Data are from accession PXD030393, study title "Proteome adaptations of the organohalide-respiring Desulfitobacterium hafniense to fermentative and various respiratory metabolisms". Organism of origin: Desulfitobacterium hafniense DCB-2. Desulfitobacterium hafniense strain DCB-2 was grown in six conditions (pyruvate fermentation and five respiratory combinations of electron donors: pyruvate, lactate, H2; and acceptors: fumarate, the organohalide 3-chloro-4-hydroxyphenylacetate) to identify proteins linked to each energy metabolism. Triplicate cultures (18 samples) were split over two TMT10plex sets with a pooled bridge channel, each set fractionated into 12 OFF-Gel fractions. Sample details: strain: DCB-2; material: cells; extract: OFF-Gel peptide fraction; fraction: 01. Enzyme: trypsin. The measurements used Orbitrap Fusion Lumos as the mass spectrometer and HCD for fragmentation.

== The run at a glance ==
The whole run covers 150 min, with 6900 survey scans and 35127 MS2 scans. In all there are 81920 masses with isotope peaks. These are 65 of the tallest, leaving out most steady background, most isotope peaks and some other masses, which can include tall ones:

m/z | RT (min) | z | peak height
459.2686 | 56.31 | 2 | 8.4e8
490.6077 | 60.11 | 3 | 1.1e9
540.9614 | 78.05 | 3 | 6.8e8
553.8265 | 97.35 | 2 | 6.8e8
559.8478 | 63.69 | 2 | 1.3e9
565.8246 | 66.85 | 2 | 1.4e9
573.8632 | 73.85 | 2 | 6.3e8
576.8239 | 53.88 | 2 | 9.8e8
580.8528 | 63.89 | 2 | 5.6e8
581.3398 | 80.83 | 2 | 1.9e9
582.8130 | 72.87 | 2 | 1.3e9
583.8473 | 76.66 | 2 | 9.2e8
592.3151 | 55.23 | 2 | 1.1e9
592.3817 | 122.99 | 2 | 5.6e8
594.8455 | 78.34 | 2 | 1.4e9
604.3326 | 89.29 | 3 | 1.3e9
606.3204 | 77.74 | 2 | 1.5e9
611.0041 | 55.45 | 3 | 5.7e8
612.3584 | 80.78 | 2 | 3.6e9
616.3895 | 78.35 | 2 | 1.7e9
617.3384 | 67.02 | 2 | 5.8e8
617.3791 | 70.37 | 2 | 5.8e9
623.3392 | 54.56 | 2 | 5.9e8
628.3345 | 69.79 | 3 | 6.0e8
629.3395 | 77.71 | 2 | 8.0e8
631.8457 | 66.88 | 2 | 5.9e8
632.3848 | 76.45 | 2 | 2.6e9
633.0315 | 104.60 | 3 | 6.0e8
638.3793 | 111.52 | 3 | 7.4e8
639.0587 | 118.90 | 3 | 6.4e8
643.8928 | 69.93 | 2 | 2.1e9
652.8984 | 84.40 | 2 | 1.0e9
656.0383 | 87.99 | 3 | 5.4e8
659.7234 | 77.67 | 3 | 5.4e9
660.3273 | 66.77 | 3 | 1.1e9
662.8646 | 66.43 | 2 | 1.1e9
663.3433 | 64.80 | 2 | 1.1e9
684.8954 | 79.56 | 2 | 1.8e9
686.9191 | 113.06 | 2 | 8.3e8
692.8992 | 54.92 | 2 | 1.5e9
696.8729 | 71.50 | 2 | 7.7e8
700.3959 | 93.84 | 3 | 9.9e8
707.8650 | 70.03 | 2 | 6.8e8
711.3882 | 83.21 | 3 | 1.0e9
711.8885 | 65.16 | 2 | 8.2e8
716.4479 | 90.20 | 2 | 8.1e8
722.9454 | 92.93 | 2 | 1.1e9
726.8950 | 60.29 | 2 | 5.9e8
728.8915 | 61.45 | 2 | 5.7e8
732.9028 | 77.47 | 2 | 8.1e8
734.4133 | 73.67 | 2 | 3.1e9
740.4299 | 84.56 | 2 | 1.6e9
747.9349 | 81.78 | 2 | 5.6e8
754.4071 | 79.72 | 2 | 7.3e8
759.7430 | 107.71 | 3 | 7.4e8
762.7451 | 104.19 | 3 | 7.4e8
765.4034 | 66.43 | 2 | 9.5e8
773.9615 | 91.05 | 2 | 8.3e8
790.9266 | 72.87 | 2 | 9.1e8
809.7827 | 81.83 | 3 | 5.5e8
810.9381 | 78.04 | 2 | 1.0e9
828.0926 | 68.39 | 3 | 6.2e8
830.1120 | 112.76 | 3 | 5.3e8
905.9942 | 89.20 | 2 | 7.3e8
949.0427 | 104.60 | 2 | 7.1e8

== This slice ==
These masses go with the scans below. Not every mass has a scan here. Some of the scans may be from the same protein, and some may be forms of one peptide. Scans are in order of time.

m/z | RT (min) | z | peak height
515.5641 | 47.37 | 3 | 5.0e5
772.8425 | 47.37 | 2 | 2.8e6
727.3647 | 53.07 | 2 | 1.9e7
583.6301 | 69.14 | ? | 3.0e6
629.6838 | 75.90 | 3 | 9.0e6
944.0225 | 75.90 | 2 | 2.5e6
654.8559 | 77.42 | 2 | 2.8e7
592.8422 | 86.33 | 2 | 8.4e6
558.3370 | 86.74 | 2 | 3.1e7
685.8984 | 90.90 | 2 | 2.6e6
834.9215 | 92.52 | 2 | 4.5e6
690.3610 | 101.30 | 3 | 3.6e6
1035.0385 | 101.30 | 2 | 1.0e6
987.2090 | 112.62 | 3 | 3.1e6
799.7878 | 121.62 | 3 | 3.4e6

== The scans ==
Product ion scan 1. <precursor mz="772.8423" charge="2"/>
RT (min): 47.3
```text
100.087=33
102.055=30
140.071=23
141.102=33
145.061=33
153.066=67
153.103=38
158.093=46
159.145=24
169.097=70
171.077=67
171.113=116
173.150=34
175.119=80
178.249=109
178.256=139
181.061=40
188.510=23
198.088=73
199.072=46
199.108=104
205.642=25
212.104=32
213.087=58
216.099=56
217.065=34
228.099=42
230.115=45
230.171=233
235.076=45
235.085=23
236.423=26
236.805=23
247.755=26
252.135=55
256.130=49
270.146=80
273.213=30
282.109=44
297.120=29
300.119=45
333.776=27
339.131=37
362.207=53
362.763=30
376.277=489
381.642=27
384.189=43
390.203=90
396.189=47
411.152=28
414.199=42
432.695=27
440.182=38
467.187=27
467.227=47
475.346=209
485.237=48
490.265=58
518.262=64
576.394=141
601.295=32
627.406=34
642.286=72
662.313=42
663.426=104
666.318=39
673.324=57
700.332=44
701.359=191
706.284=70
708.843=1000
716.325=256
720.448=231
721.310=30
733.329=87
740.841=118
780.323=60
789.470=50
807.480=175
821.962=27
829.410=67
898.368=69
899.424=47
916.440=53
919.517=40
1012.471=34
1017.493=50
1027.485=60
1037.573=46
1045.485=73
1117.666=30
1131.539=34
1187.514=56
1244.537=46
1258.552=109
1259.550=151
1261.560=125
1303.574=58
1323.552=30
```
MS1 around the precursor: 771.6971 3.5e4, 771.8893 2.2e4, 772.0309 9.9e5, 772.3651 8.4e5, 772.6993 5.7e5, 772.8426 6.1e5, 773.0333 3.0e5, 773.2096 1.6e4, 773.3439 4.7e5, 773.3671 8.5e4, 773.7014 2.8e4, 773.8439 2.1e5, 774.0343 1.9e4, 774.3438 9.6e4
Peptide candidates:
* (tmt)-C(cam)QM(ox)DLSENM(ox)R, probability 90%
Protein: Prokaryotic membrane lipoprotein lipid attachment site profile (Dhaf_3681, B8FR11)
Explained peaks: 102.06 = imm. E; 158.09 = y1-NH3; 175.12 = y1; 230.17 = cleaved tag; 362.21 = a1; 390.20 = b1; 490.27 = a2; 518.26 = b2; 601.30 = b3-CH4SO; 701.36 = y6-CH4SO; 716.33 = b4-CH4SO; 740.84 = parent-CH4SO++; 780.32 = b4; 829.41 = b5-CH4SO; 916.44 = b6-CH4SO; 1045.49 = b7-CH4SO

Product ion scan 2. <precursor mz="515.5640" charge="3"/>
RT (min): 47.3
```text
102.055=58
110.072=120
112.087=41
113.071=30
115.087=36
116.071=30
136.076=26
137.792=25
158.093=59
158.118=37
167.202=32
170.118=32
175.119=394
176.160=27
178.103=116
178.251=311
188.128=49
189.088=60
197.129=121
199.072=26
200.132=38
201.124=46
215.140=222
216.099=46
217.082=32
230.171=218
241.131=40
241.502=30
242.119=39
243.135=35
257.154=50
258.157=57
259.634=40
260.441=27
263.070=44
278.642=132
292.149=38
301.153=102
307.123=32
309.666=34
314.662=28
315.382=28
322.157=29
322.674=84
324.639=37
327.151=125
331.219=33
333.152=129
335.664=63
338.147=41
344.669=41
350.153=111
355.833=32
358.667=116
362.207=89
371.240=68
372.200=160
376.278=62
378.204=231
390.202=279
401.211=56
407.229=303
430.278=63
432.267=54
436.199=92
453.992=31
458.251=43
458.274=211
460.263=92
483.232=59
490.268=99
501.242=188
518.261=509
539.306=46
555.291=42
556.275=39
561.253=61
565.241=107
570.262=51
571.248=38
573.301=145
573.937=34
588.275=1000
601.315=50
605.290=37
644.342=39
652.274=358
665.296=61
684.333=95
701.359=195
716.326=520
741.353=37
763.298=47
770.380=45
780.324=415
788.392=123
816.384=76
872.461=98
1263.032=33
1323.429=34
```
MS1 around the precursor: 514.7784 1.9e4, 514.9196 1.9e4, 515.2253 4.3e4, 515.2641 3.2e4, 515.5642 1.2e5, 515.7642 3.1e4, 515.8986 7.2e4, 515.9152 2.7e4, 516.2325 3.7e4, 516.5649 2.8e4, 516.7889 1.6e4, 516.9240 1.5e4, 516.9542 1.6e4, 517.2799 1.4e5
The same neutral mass as scan 1, in a different charge state and at about the same time. The peaks in common include that scan's b1, b2, b4 and y1.
Peptide candidates:
* (tmt)-C(cam)QM(ox)DLSENM(ox)R, probability 99%
Protein: Prokaryotic membrane lipoprotein lipid attachment site profile (Dhaf_3681, B8FR11)
Explained peaks: 102.06 = imm. E; 112.09 = imm. R-NH3; 158.09 = y1-NH3; 175.12 = y1; 230.17 = cleaved tag; 258.16 = y2-CH4SO; 322.16 = y2; 362.21 = a1; 372.20 = y3-CH4SO; 390.20 = b1; 436.20 = y3; 490.27 = a2; 501.24 = y4-CH4SO; 518.26 = b2; 565.24 = y4; 588.28 = y5-CH4SO; 652.27 = y5; 665.30 = b3; 701.36 = y6-CH4SO; 716.33 = b4-CH4SO; 763.30 = b4-NH3; 780.32 = b4; 816.38 = y7-CH4SO

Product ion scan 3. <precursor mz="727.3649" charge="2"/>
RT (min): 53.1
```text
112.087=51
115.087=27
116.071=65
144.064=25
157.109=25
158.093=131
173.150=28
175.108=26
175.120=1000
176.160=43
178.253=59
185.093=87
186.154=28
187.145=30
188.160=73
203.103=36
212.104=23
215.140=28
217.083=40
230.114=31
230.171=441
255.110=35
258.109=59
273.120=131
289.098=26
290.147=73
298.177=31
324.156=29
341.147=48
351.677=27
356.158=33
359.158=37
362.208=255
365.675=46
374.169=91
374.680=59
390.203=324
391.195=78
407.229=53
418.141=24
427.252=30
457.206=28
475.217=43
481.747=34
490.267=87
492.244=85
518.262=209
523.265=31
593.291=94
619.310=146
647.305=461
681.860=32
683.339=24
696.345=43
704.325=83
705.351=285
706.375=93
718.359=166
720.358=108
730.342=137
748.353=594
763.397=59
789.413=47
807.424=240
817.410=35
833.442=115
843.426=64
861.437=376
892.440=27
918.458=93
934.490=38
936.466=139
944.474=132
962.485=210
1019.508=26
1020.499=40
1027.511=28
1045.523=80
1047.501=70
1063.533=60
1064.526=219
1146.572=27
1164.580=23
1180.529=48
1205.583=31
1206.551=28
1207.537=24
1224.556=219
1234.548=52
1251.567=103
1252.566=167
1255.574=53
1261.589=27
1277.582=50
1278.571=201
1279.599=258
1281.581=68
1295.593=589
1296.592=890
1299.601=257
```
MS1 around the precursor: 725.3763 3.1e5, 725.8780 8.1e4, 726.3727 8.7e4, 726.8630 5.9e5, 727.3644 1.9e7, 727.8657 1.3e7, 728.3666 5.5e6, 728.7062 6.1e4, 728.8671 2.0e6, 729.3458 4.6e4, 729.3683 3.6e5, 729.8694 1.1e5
Peptide candidates:
* (tmt)-C(cam)QETLTTTDR, probability 99%
Protein: Queuine tRNA-ribosyltransferase (tgt, B8FQV2)
Explained peaks: 112.09 = imm. R-NH3; 157.11 = y1-H2O; 158.09 = y1-NH3; 175.11 = int TT-CO; 175.12 = y1; 185.09 = int TT-H2O; 187.15 = int TL-CO; 203.10 = int TT; 215.14 = int TL; 217.08 = int TD; 230.11 = int QE-CO; 230.17 = cleaved tag; 258.11 = int QE; 273.12 = y2-NH3; 290.15 = y2; 341.15 = int QET-H2O; 359.16 = int QET; 362.21 = a1; 374.17 = y3-NH3; 390.20 = b1; 391.20 = y3; 475.22 = y4-NH3; 490.27 = a2; 492.24 = y4; 518.26 = b2; 593.29 = y5; 619.31 = a3; 647.31 = b3; 706.38 = y6; 718.36 = parent-H2O++; 720.36 = a4; 730.34 = b4-H2O; 748.35 = b4; 789.41 = y7-H2O; 807.42 = y7; 833.44 = a5; 843.43 = b5-H2O; 861.44 = b5; 918.46 = y8-H2O; 934.49 = a6; 936.47 = y8; 944.47 = b6-H2O; 962.49 = b6; 1045.52 = b7-H2O; 1047.50 = y9-NH3; 1063.53 = b7; 1064.53 = y9; 1146.57 = b8-H2O; 1164.58 = b8; 1261.59 = b9-H2O; 1279.60 = b9

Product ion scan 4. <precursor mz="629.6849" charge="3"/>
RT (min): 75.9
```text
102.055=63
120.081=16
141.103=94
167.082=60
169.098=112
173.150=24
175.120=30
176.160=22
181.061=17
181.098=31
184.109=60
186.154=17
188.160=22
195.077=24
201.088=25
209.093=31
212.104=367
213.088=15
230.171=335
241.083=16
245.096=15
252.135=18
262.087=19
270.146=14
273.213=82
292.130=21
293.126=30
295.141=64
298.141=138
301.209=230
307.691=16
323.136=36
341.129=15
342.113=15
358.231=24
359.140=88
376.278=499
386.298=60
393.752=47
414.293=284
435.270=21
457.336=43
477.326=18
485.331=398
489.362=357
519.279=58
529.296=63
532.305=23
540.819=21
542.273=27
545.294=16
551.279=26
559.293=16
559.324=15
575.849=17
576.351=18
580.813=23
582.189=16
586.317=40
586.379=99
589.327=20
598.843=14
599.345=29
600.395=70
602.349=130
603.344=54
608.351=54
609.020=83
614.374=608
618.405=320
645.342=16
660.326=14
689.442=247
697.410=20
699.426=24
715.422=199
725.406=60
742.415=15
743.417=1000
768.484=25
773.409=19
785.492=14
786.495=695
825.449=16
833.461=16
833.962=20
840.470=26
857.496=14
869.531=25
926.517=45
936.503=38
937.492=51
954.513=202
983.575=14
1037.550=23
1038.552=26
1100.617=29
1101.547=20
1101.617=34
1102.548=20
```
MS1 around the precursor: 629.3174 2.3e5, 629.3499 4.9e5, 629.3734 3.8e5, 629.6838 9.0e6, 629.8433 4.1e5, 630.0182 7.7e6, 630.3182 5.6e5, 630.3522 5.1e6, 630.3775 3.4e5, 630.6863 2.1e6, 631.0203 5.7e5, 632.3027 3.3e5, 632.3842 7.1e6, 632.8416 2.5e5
Peptide candidates:
* (tmt)-ALAEEPNM(ox)PAEIK(tmt), probability 99%
Protein: Prokaryotic membrane lipoprotein lipid attachment site profile (Dhaf_3681, B8FR11)
Explained peaks: 102.06 = imm. E; 141.10 = int PA-CO; 169.10 = int PA; 184.11 = int PN-CO; 201.09 = int AE; 212.10 = int PN; 230.17 = cleaved tag; 245.10 = int M(ox)P; 262.09 = int NM(ox); 273.21 = a1; 298.14 = int PAE; 301.21 = b1; 359.14 = int PNM(ox); 376.28 = y1; 386.30 = a2; 393.75 = y5++; 414.29 = b2; 457.34 = a3; 485.33 = b3; 489.36 = y2; 586.38 = a4; 600.40 = y3-H2O; 608.35 = parent-CH4SO+++; 614.37 = b4; 618.41 = y3; 689.44 = y4; 715.42 = a5; 725.41 = b5-H2O; 743.42 = b5; 768.48 = y5-H2O; 786.50 = y5; 840.47 = b6; 869.53 = y6-CH4SO; 926.52 = a7; 936.50 = b7-H2O; 937.49 = b7-NH3; 954.51 = b7; 983.58 = y7-CH4SO; 1037.55 = b8-CH4SO; 1038.55 = b8-CH4SO M+1; 1101.55 = b8; 1102.55 = b8 M+1

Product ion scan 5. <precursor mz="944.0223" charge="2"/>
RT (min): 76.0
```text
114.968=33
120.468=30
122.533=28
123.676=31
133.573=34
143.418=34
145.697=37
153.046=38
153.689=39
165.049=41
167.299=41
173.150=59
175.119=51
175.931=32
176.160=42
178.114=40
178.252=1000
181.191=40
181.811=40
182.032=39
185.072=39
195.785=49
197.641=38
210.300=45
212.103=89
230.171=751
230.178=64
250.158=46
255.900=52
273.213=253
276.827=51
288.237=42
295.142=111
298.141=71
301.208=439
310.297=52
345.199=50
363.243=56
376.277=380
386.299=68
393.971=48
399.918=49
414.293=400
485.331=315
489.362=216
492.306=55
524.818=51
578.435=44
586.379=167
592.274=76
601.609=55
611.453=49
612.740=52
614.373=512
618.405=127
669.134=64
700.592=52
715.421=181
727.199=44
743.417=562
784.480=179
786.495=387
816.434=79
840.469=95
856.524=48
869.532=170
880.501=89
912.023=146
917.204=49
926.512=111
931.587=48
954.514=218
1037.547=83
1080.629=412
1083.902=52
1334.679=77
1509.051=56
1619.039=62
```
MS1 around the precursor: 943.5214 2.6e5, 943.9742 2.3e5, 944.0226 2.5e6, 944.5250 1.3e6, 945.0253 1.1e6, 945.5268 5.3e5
The same neutral mass as scan 4, at another charge and at about the same time. Recurring here: scan 4's b4, b5, b6, b7, y1, y2, y3 and y5.
Peptide candidates:
* (tmt)-ALAEEPNM(ox)PAEIK(tmt), probability 99%
Protein: Prokaryotic membrane lipoprotein lipid attachment site profile (Dhaf_3681, B8FR11)
Explained peaks: 230.17 = cleaved tag; 273.21 = a1; 298.14 = int PAE; 301.21 = b1; 376.28 = y1; 386.30 = a2; 414.29 = b2; 485.33 = b3; 489.36 = y2; 586.38 = a4; 614.37 = b4; 618.41 = y3; 715.42 = a5; 743.42 = b5; 786.50 = y5; 840.47 = b6; 869.53 = y6-CH4SO; 912.02 = parent-CH4SO++; 926.51 = a7; 954.51 = b7; 1037.55 = b8-CH4SO; 1080.63 = y8-CH4SO; 1334.68 = b11-CH4SO

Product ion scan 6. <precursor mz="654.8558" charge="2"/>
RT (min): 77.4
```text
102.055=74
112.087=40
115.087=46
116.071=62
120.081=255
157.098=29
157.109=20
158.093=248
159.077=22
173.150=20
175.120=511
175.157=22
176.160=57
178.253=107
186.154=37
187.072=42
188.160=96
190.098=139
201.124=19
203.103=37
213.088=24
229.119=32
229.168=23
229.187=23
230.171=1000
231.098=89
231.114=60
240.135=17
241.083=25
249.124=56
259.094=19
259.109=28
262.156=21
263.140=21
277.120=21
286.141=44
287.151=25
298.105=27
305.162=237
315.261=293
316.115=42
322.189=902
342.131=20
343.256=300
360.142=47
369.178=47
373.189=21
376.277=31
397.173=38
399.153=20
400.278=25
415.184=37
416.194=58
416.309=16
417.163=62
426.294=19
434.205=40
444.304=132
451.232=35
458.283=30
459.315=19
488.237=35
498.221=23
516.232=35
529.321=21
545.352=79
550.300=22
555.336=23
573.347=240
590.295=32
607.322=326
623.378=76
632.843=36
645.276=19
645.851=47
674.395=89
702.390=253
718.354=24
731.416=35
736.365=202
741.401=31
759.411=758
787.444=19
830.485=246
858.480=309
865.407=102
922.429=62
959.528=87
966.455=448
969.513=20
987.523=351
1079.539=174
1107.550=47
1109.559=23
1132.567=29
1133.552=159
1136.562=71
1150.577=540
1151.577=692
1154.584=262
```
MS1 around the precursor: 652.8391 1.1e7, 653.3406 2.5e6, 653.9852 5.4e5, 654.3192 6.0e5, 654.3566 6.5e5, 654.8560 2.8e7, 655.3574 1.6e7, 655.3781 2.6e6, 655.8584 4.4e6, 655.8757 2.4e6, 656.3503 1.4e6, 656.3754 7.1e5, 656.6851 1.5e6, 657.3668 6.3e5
Peptide candidates:
* (tmt)-ITEEGVEFR, probability 99%
Protein: Queuine tRNA-ribosyltransferase (tgt, B8FQV2)
Explained peaks: 102.06 = imm. E; 112.09 = imm. R-NH3; 120.08 = imm. F; 157.10 = int GV; 157.11 = y1-H2O; 158.09 = y1-NH3; 159.08 = int EG-CO; 175.12 = y1; 187.07 = int EG; 201.12 = int VE-CO; 203.10 = int TE-CO; 213.09 = int TE-H2O; 229.12 = int VE; 230.17 = cleaved tag; 231.10 = int TE; 241.08 = int EE-H2O; 249.12 = int EF-CO; 259.09 = int EE; 259.11 = int EF-H2O; 277.12 = int EF; 286.14 = int EGV; 298.11 = int EEG-H2O; 305.16 = y2-NH3; 315.26 = a1; 316.12 = int EEG; 322.19 = y2; 342.13 = int TEE-H2O; 343.26 = b1; 360.14 = int TEE; 415.18 = int EEGV; 416.31 = a2; 417.16 = int TEEG; 426.29 = b2-H2O; 434.21 = y3-NH3; 444.30 = b2; 451.23 = y3; 545.35 = a3; 550.30 = y4; 555.34 = b3-H2O; 573.35 = b3; 590.30 = y5-NH3; 607.32 = y5; 645.85 = parent-H2O++; 674.40 = a4; 702.39 = b4; 718.35 = y6-H2O; 731.42 = a5; 736.37 = y6; 741.40 = b5-H2O; 759.41 = b5; 830.49 = a6; 858.48 = b6; 865.41 = y7; 959.53 = a7; 966.46 = y8; 969.51 = b7-H2O; 987.52 = b7

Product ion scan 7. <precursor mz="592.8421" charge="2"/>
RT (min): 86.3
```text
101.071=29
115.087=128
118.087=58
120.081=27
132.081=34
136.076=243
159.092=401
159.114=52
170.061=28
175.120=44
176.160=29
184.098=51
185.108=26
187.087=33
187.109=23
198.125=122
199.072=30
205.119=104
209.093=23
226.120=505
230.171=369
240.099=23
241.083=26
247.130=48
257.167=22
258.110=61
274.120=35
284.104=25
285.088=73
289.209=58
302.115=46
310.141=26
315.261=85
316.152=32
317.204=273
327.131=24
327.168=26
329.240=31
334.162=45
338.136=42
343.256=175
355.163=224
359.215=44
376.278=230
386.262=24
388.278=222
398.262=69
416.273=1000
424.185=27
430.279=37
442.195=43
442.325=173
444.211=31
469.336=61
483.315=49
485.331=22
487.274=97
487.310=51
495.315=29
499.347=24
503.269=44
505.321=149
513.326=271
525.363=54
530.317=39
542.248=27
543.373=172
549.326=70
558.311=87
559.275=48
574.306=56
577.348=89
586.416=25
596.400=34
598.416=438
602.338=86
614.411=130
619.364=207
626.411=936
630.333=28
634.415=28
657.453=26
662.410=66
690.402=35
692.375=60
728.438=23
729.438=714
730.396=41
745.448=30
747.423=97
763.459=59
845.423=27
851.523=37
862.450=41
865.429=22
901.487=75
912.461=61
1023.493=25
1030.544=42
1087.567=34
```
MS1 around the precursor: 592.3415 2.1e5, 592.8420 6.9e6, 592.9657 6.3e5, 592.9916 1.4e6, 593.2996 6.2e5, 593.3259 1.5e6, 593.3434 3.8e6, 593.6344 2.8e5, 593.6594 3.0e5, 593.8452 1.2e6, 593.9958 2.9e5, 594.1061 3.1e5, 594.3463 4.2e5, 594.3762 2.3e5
Peptide candidates:
* (tmt)-SVPIPQESV, probability 99%
Protein: Multidrug export protein MepA (Dhaf_1652, B8FPH3)
Explained peaks: 101.07 = imm. Q; 118.09 = y1; 187.11 = y2-H2O; 205.12 = y2; 230.17 = cleaved tag; 289.21 = a1; 316.15 = y3-H2O; 317.20 = b1; 334.16 = y3; 355.16 = int PQE; 388.28 = a2; 398.26 = b2-H2O; 416.27 = b2; 442.20 = int PQES; 444.21 = y4-H2O; 485.33 = a3; 495.32 = b3-H2O; 513.33 = b3; 542.25 = y5-NH3; 559.28 = y5; 598.42 = a4; 626.41 = b4; 851.52 = b6

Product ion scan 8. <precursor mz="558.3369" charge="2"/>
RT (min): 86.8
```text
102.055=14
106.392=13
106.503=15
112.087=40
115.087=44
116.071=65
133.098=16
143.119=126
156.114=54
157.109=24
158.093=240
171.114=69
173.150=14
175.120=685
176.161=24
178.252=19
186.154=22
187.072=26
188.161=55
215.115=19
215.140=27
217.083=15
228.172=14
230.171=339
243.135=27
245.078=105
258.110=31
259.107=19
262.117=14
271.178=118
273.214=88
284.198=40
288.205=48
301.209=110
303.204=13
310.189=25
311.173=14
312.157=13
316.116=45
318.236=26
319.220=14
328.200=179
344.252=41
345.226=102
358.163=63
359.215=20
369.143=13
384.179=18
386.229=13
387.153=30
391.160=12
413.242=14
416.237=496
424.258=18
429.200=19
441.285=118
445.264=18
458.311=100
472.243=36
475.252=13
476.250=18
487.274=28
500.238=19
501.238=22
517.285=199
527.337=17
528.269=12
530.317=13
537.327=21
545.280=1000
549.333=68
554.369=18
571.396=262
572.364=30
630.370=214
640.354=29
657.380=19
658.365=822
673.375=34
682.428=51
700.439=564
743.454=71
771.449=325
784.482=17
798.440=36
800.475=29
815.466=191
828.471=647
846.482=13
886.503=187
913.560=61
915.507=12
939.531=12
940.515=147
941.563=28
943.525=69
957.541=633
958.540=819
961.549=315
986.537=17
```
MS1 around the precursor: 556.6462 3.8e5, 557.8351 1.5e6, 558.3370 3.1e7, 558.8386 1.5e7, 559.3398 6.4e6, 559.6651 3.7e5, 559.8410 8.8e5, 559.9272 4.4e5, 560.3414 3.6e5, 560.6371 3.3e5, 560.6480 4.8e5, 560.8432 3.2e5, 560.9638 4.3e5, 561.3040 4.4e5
Peptide candidates:
* (tmt)-ADEILGLR, probability 99%
Protein: Queuine tRNA-ribosyltransferase (tgt, B8FQV2)
Explained peaks: 102.06 = imm. E; 112.09 = imm. R-NH3; 143.12 = int LG-CO; 157.11 = y1-H2O; 158.09 = y1-NH3; 171.11 = int LG; 175.12 = y1; 215.14 = int EI-CO; 217.08 = int DE-CO; 230.17 = cleaved tag; 243.14 = int EI; 245.08 = int DE; 271.18 = y2-NH3; 273.21 = a1; 284.20 = int ILG; 288.21 = y2; 301.21 = b1; 328.20 = y3-NH3; 345.23 = y3; 358.16 = int DEI; 413.24 = int EILG; 416.24 = b2; 441.29 = y4-NH3; 458.31 = y4; 517.29 = a3; 545.28 = b3; 549.33 = parent-H2O++; 554.37 = y5-NH3; 571.40 = y5; 630.37 = a4; 640.35 = b4-H2O; 658.37 = b4; 682.43 = y6-H2O; 700.44 = y6; 743.45 = a5; 771.45 = b5; 798.44 = y7-NH3; 800.48 = a6; 815.47 = y7; 828.47 = b6; 913.56 = a7; 941.56 = b7

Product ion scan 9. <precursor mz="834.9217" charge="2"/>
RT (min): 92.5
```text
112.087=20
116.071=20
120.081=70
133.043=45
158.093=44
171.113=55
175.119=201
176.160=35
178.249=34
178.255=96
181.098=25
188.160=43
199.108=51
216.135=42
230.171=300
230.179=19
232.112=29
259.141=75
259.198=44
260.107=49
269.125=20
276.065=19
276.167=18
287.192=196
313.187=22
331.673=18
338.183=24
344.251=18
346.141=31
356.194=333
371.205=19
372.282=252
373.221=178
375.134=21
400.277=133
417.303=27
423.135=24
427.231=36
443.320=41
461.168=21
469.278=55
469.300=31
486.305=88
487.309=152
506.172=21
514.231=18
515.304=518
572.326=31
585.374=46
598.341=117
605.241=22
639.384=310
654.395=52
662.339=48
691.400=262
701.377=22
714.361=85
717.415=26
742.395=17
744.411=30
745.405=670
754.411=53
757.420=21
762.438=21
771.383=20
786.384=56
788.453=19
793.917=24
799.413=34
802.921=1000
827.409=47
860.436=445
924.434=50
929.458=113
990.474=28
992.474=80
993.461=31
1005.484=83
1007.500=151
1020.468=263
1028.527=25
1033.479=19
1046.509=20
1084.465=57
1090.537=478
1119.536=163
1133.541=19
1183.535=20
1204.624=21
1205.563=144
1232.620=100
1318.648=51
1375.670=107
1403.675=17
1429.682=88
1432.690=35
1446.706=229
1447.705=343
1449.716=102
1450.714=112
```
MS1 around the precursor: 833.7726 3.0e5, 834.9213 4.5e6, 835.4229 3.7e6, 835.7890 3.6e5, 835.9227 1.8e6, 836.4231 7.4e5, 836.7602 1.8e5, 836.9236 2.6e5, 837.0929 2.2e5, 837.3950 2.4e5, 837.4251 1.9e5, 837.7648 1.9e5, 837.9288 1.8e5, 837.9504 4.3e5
Peptide candidates:
* (tmt)-GIDM(ox)FDC(cam)VLPTR, probability 99%
Protein: Queuine tRNA-ribosyltransferase (tgt, B8FQV2)
Explained peaks: 112.09 = imm. R-NH3; 120.08 = imm. F; 133.04 = imm. C(cam); 158.09 = y1-NH3; 175.12 = y1; 230.17 = cleaved tag; 259.14 = y2-NH3; 259.20 = a1; 276.17 = y2; 287.19 = b1; 356.19 = y3-NH3; 372.28 = a2; 373.22 = y3; 375.13 = int DC(cam)V; 400.28 = b2; 423.14 = int FDC(cam); 469.28 = y4-NH3; 486.31 = y4; 487.31 = a3; 515.30 = b3; 585.37 = y5; 598.34 = b4-CH4SO; 662.34 = b4; 745.41 = y6; 802.92 = parent-CH4SO++; 860.44 = y7; 924.43 = b6; 990.47 = y8-NH3; 1007.50 = y8; 1020.47 = b7-CH4SO; 1084.47 = b7; 1090.54 = y9-CH4SO; 1119.54 = b8-CH4SO; 1183.54 = b8; 1205.56 = y10-CH4SO; 1232.62 = b9-CH4SO; 1318.65 = y11-CH4SO; 1375.67 = b10-H2O

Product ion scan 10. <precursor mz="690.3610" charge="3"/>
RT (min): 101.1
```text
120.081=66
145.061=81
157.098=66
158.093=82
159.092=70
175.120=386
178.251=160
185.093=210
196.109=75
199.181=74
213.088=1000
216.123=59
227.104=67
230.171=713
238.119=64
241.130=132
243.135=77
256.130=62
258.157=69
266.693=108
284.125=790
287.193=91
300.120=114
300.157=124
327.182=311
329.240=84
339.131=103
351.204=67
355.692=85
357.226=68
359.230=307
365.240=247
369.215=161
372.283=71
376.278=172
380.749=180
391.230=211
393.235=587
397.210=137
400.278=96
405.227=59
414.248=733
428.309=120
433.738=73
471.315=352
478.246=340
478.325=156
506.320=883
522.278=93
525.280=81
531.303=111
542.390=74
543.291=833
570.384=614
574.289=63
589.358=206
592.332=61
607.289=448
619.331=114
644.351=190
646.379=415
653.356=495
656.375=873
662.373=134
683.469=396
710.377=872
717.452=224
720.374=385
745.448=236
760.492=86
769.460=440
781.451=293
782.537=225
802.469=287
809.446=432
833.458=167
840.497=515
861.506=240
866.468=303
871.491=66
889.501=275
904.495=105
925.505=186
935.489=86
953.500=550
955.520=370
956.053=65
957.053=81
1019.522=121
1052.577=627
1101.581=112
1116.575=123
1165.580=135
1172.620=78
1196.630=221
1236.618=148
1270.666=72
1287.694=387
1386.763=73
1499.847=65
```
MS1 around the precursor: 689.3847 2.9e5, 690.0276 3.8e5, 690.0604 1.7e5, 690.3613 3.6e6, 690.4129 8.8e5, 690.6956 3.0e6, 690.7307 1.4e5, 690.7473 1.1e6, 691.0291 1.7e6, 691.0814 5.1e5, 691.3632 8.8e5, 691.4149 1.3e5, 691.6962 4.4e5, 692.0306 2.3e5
Peptide candidates:
* (tmt)-YLM(ox)GVGSPDALIEGVM(ox)R, probability 99%
Protein: Queuine tRNA-ribosyltransferase (tgt, B8FQV2)
Explained peaks: 158.09 = y1-NH3; 175.12 = y1; 230.17 = cleaved tag; 258.16 = y2-CH4SO; 284.13 = int PDA; 300.12 = int SPD; 300.16 = int DAL; 357.23 = y3-CH4SO; 365.24 = a1; 393.24 = b1; 397.21 = int PDAL; 414.25 = y4-CH4SO; 478.25 = y4; 478.33 = a2; 506.32 = b2; 543.29 = y5-CH4SO; 589.36 = b3-CH4SO; 607.29 = y5; 646.38 = b4-CH4SO; 653.36 = b3; 656.38 = y6-CH4SO; 710.38 = b4; 720.37 = y6; 745.45 = b5-CH4SO; 769.46 = y7-CH4SO; 781.45 = a5; 802.47 = b6-CH4SO; 809.45 = b5; 833.46 = y7; 840.50 = y8-CH4SO; 866.47 = b6; 889.50 = b7-CH4SO; 904.50 = y8; 925.51 = a7; 935.49 = b7-H2O; 953.50 = b7; 955.52 = y9-CH4SO; 1019.52 = y9; 1052.58 = y10-CH4SO; 1101.58 = b9-CH4SO; 1116.58 = y10; 1165.58 = b9; 1172.62 = b10-CH4SO; 1196.63 = y12-CH4SO; 1236.62 = b10

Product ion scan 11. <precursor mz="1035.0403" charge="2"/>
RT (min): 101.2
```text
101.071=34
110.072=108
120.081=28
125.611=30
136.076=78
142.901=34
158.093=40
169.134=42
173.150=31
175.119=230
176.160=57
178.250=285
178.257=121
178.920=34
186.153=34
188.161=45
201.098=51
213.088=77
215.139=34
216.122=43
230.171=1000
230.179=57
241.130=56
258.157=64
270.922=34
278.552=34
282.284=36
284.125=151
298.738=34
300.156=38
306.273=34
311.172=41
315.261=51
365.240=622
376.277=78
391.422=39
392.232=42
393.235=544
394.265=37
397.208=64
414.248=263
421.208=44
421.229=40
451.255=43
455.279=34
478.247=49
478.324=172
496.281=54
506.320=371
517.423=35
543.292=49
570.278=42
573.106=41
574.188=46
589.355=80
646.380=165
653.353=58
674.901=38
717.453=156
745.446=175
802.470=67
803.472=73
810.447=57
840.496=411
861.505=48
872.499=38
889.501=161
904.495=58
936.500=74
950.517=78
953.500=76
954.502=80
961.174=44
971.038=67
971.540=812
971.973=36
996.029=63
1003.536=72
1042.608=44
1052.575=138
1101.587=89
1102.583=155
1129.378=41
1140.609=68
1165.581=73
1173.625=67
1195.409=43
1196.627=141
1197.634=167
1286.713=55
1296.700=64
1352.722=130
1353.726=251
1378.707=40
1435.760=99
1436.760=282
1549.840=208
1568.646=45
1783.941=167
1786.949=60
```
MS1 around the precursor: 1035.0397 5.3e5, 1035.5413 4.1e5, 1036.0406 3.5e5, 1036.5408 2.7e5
The same neutral mass as scan 10, at another charge and at about the same time. Recurring here: that scan's b1, b2, b3, b7, b9, y1, y4 and y8.
Peptide candidates:
* (tmt)-YLM(ox)GVGSPDALIEGVM(ox)R, probability 99%
Protein: Queuine tRNA-ribosyltransferase (tgt, B8FQV2)
Explained peaks: 136.08 = imm. Y; 158.09 = y1-NH3; 175.12 = y1; 230.17 = cleaved tag; 258.16 = y2-CH4SO; 284.13 = int PDA; 300.16 = int DAL; 365.24 = a1; 393.24 = b1; 397.21 = int PDAL; 414.25 = y4-CH4SO; 478.25 = y4; 478.32 = a2; 506.32 = b2; 543.29 = y5-CH4SO; 589.36 = b3-CH4SO; 646.38 = b4-CH4SO; 653.35 = b3; 745.45 = b5-CH4SO; 802.47 = b6-CH4SO; 840.50 = y8-CH4SO; 889.50 = b7-CH4SO; 904.50 = y8; 953.50 = b7; 954.50 = b7 M+1; 1052.58 = y10-CH4SO; 1101.59 = b9-CH4SO; 1165.58 = b9; 1196.63 = y12-CH4SO; 1197.63 = y12-CH4SO M+1; 1352.72 = y14-CH4SO

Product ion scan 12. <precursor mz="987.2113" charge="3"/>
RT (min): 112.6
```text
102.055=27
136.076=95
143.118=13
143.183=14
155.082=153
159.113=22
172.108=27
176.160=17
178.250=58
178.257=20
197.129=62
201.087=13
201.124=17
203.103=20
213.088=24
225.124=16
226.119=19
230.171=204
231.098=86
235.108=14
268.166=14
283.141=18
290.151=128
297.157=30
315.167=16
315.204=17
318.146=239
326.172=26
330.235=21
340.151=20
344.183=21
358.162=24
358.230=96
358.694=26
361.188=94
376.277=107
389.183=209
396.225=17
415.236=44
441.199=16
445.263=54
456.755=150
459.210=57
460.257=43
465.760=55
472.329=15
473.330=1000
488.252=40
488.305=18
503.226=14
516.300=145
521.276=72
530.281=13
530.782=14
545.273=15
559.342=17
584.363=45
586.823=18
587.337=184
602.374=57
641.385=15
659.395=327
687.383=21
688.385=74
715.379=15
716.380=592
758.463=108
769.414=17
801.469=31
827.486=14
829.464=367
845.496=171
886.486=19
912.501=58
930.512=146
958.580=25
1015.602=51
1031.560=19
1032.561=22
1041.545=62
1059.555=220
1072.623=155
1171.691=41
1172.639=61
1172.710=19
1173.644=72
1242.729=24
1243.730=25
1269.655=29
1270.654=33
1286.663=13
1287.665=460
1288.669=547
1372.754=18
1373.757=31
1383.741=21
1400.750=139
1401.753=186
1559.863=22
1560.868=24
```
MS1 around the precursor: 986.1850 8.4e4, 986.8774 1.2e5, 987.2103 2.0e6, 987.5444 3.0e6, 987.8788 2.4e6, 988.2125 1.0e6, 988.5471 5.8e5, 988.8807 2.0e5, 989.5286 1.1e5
Peptide candidates:
* (tmt)-QSAAEITELDLPGYAVGGLSVGEPK(tmt), probability 99%
Protein: Queuine tRNA-ribosyltransferase (tgt, B8FQV2)
Explained peaks: 102.06 = imm. E; 136.08 = imm. Y; 155.08 = int PG; 201.09 = int AE; 201.12 = int LS; 203.10 = int TE-CO; 213.09 = int TE-H2O; 230.17 = cleaved tag; 231.10 = int TE; 235.11 = int YA; 268.17 = int LPG; 315.17 = int GGLS; 318.15 = int PGY; 326.17 = int DLP; 330.24 = a1; 340.15 = int ELD-H2O; 344.18 = int EIT; 358.16 = int ELD; 358.23 = b1; 376.28 = y1; 389.18 = int PGYA; 445.26 = b2; 459.21 = int TELD; 473.33 = y2; 488.25 = int PGYAV; 488.31 = a3; 516.30 = b3; 545.27 = int PGYAVG; 559.34 = a4; 584.36 = y3-H2O; 587.34 = b4; 602.37 = y3; 641.39 = y4-H2O; 659.40 = y4; 688.39 = a5; 716.38 = b5; 758.46 = y5; 801.47 = a6; 827.49 = y6-H2O; 829.46 = b6; 845.50 = y6; 912.50 = b7-H2O; 930.51 = b7; 958.58 = y7; 1015.60 = y8; 1031.56 = a8; 1032.56 = a8 M+1; 1041.55 = b8-H2O; 1059.56 = b8; 1072.62 = y9; 1171.69 = y10; 1172.64 = b9; 1173.64 = b9 M+1; 1242.73 = y11; 1243.73 = y11 M+1; 1269.66 = b10-H2O; 1270.65 = b10-H2O M+1; 1287.67 = b10; 1288.67 = b10 M+1; 1372.75 = a11; 1400.75 = b11; 1401.75 = b11 M+1; 1559.86 = y14; 1560.87 = y14 M+1

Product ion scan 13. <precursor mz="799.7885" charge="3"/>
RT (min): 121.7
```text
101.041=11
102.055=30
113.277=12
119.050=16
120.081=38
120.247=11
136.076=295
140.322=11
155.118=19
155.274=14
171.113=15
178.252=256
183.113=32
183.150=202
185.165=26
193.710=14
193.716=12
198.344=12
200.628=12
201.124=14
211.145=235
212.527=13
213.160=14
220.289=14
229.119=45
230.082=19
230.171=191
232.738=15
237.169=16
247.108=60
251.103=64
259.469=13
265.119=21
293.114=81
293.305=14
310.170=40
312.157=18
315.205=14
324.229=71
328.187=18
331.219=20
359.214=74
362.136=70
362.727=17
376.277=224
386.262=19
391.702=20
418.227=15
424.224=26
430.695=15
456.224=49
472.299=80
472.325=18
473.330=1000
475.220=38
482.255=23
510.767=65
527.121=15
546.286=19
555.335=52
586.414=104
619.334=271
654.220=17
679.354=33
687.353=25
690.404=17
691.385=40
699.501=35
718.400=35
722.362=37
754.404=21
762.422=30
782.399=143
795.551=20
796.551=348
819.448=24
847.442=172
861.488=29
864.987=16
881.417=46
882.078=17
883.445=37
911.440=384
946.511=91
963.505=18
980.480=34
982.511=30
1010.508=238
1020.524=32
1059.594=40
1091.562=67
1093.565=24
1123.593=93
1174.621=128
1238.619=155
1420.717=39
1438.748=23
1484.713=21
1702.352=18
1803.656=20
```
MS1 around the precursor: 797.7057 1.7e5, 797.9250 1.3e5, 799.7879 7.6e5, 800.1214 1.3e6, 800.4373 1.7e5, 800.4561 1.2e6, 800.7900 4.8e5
Peptide candidates:
* (tmt)-ELM(ox)YEVLDYTVPLLPK(tmt), probability 99%
Protein: Queuine tRNA-ribosyltransferase (tgt, B8FQV2)
Explained peaks: 102.06 = imm. E; 136.08 = imm. Y; 183.11 = int TV-H2O; 183.15 = int PL-CO; 185.17 = int VL-CO; 201.12 = int TV; 211.15 = int PL; 213.16 = int VL; 229.12 = int EV; 230.17 = cleaved tag; 237.17 = y2++; 247.11 = int YT-H2O; 265.12 = int YT; 293.11 = int YE; 324.23 = int PLL; 328.19 = int VLD; 331.22 = a1; 359.21 = b1; 376.28 = y1; 472.30 = b2; 473.33 = y2; 555.34 = b3-CH4SO; 586.41 = y3; 619.33 = b3; 699.50 = y4; 718.40 = b4-CH4SO; 754.40 = a4; 782.40 = b4; 796.55 = y5; 847.44 = b5-CH4SO; 883.45 = a5; 911.44 = b5; 946.51 = b6-CH4SO; 982.51 = a6; 1010.51 = b6; 1059.59 = b7-CH4SO; 1123.59 = b7; 1174.62 = b8-CH4SO; 1238.62 = b8; 1484.71 = b10-H2O

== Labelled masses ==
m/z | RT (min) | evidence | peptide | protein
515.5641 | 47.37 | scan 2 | (tmt)-C(cam)QM(ox)DLSENM(ox)R | Prokaryotic membrane lipoprotein lipid attachment site profile (B8FR11)
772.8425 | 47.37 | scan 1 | (tmt)-C(cam)QM(ox)DLSENM(ox)R | Prokaryotic membrane lipoprotein lipid attachment site profile (B8FR11)
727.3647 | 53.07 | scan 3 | (tmt)-C(cam)QETLTTTDR | tgt
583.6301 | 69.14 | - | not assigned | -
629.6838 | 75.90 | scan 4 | (tmt)-ALAEEPNM(ox)PAEIK(tmt) | Prokaryotic membrane lipoprotein lipid attachment site profile (B8FR11)
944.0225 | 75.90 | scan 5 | (tmt)-ALAEEPNM(ox)PAEIK(tmt) | Prokaryotic membrane lipoprotein lipid attachment site profile (B8FR11)
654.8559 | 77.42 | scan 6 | (tmt)-ITEEGVEFR | tgt
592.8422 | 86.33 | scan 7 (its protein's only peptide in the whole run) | (tmt)-SVPIPQESV | Multidrug export protein MepA (B8FPH3) (rests on one peptide)
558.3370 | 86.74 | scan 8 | (tmt)-ADEILGLR | tgt
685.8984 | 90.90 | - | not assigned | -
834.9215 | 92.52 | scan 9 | (tmt)-GIDM(ox)FDC(cam)VLPTR | tgt
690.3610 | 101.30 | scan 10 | (tmt)-YLM(ox)GVGSPDALIEGVM(ox)R | tgt
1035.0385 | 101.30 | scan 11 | (tmt)-YLM(ox)GVGSPDALIEGVM(ox)R | tgt
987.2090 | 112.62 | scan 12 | (tmt)-QSAAEITELDLPGYAVGGLSVGEPK(tmt) | tgt
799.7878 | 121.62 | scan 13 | (tmt)-ELM(ox)YEVLDYTVPLLPK(tmt) | tgt

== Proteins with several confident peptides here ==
- Scans 1, 2, 4 and 5: 2 peptides of Prokaryotic membrane lipoprotein lipid attachment site profile (Dhaf_3681, B8FR11). These scans cover residues 226-235 and 240-252 of its 292 residues.
- Scans 3, 6, 8, 9, 10, 11, 12 and 13: 7 peptides of Queuine tRNA-ribosyltransferase (tgt, B8FQV2). These scans cover residues 108-116, 173-182, 200-240, 245-273 and 324-331 of its 372 residues.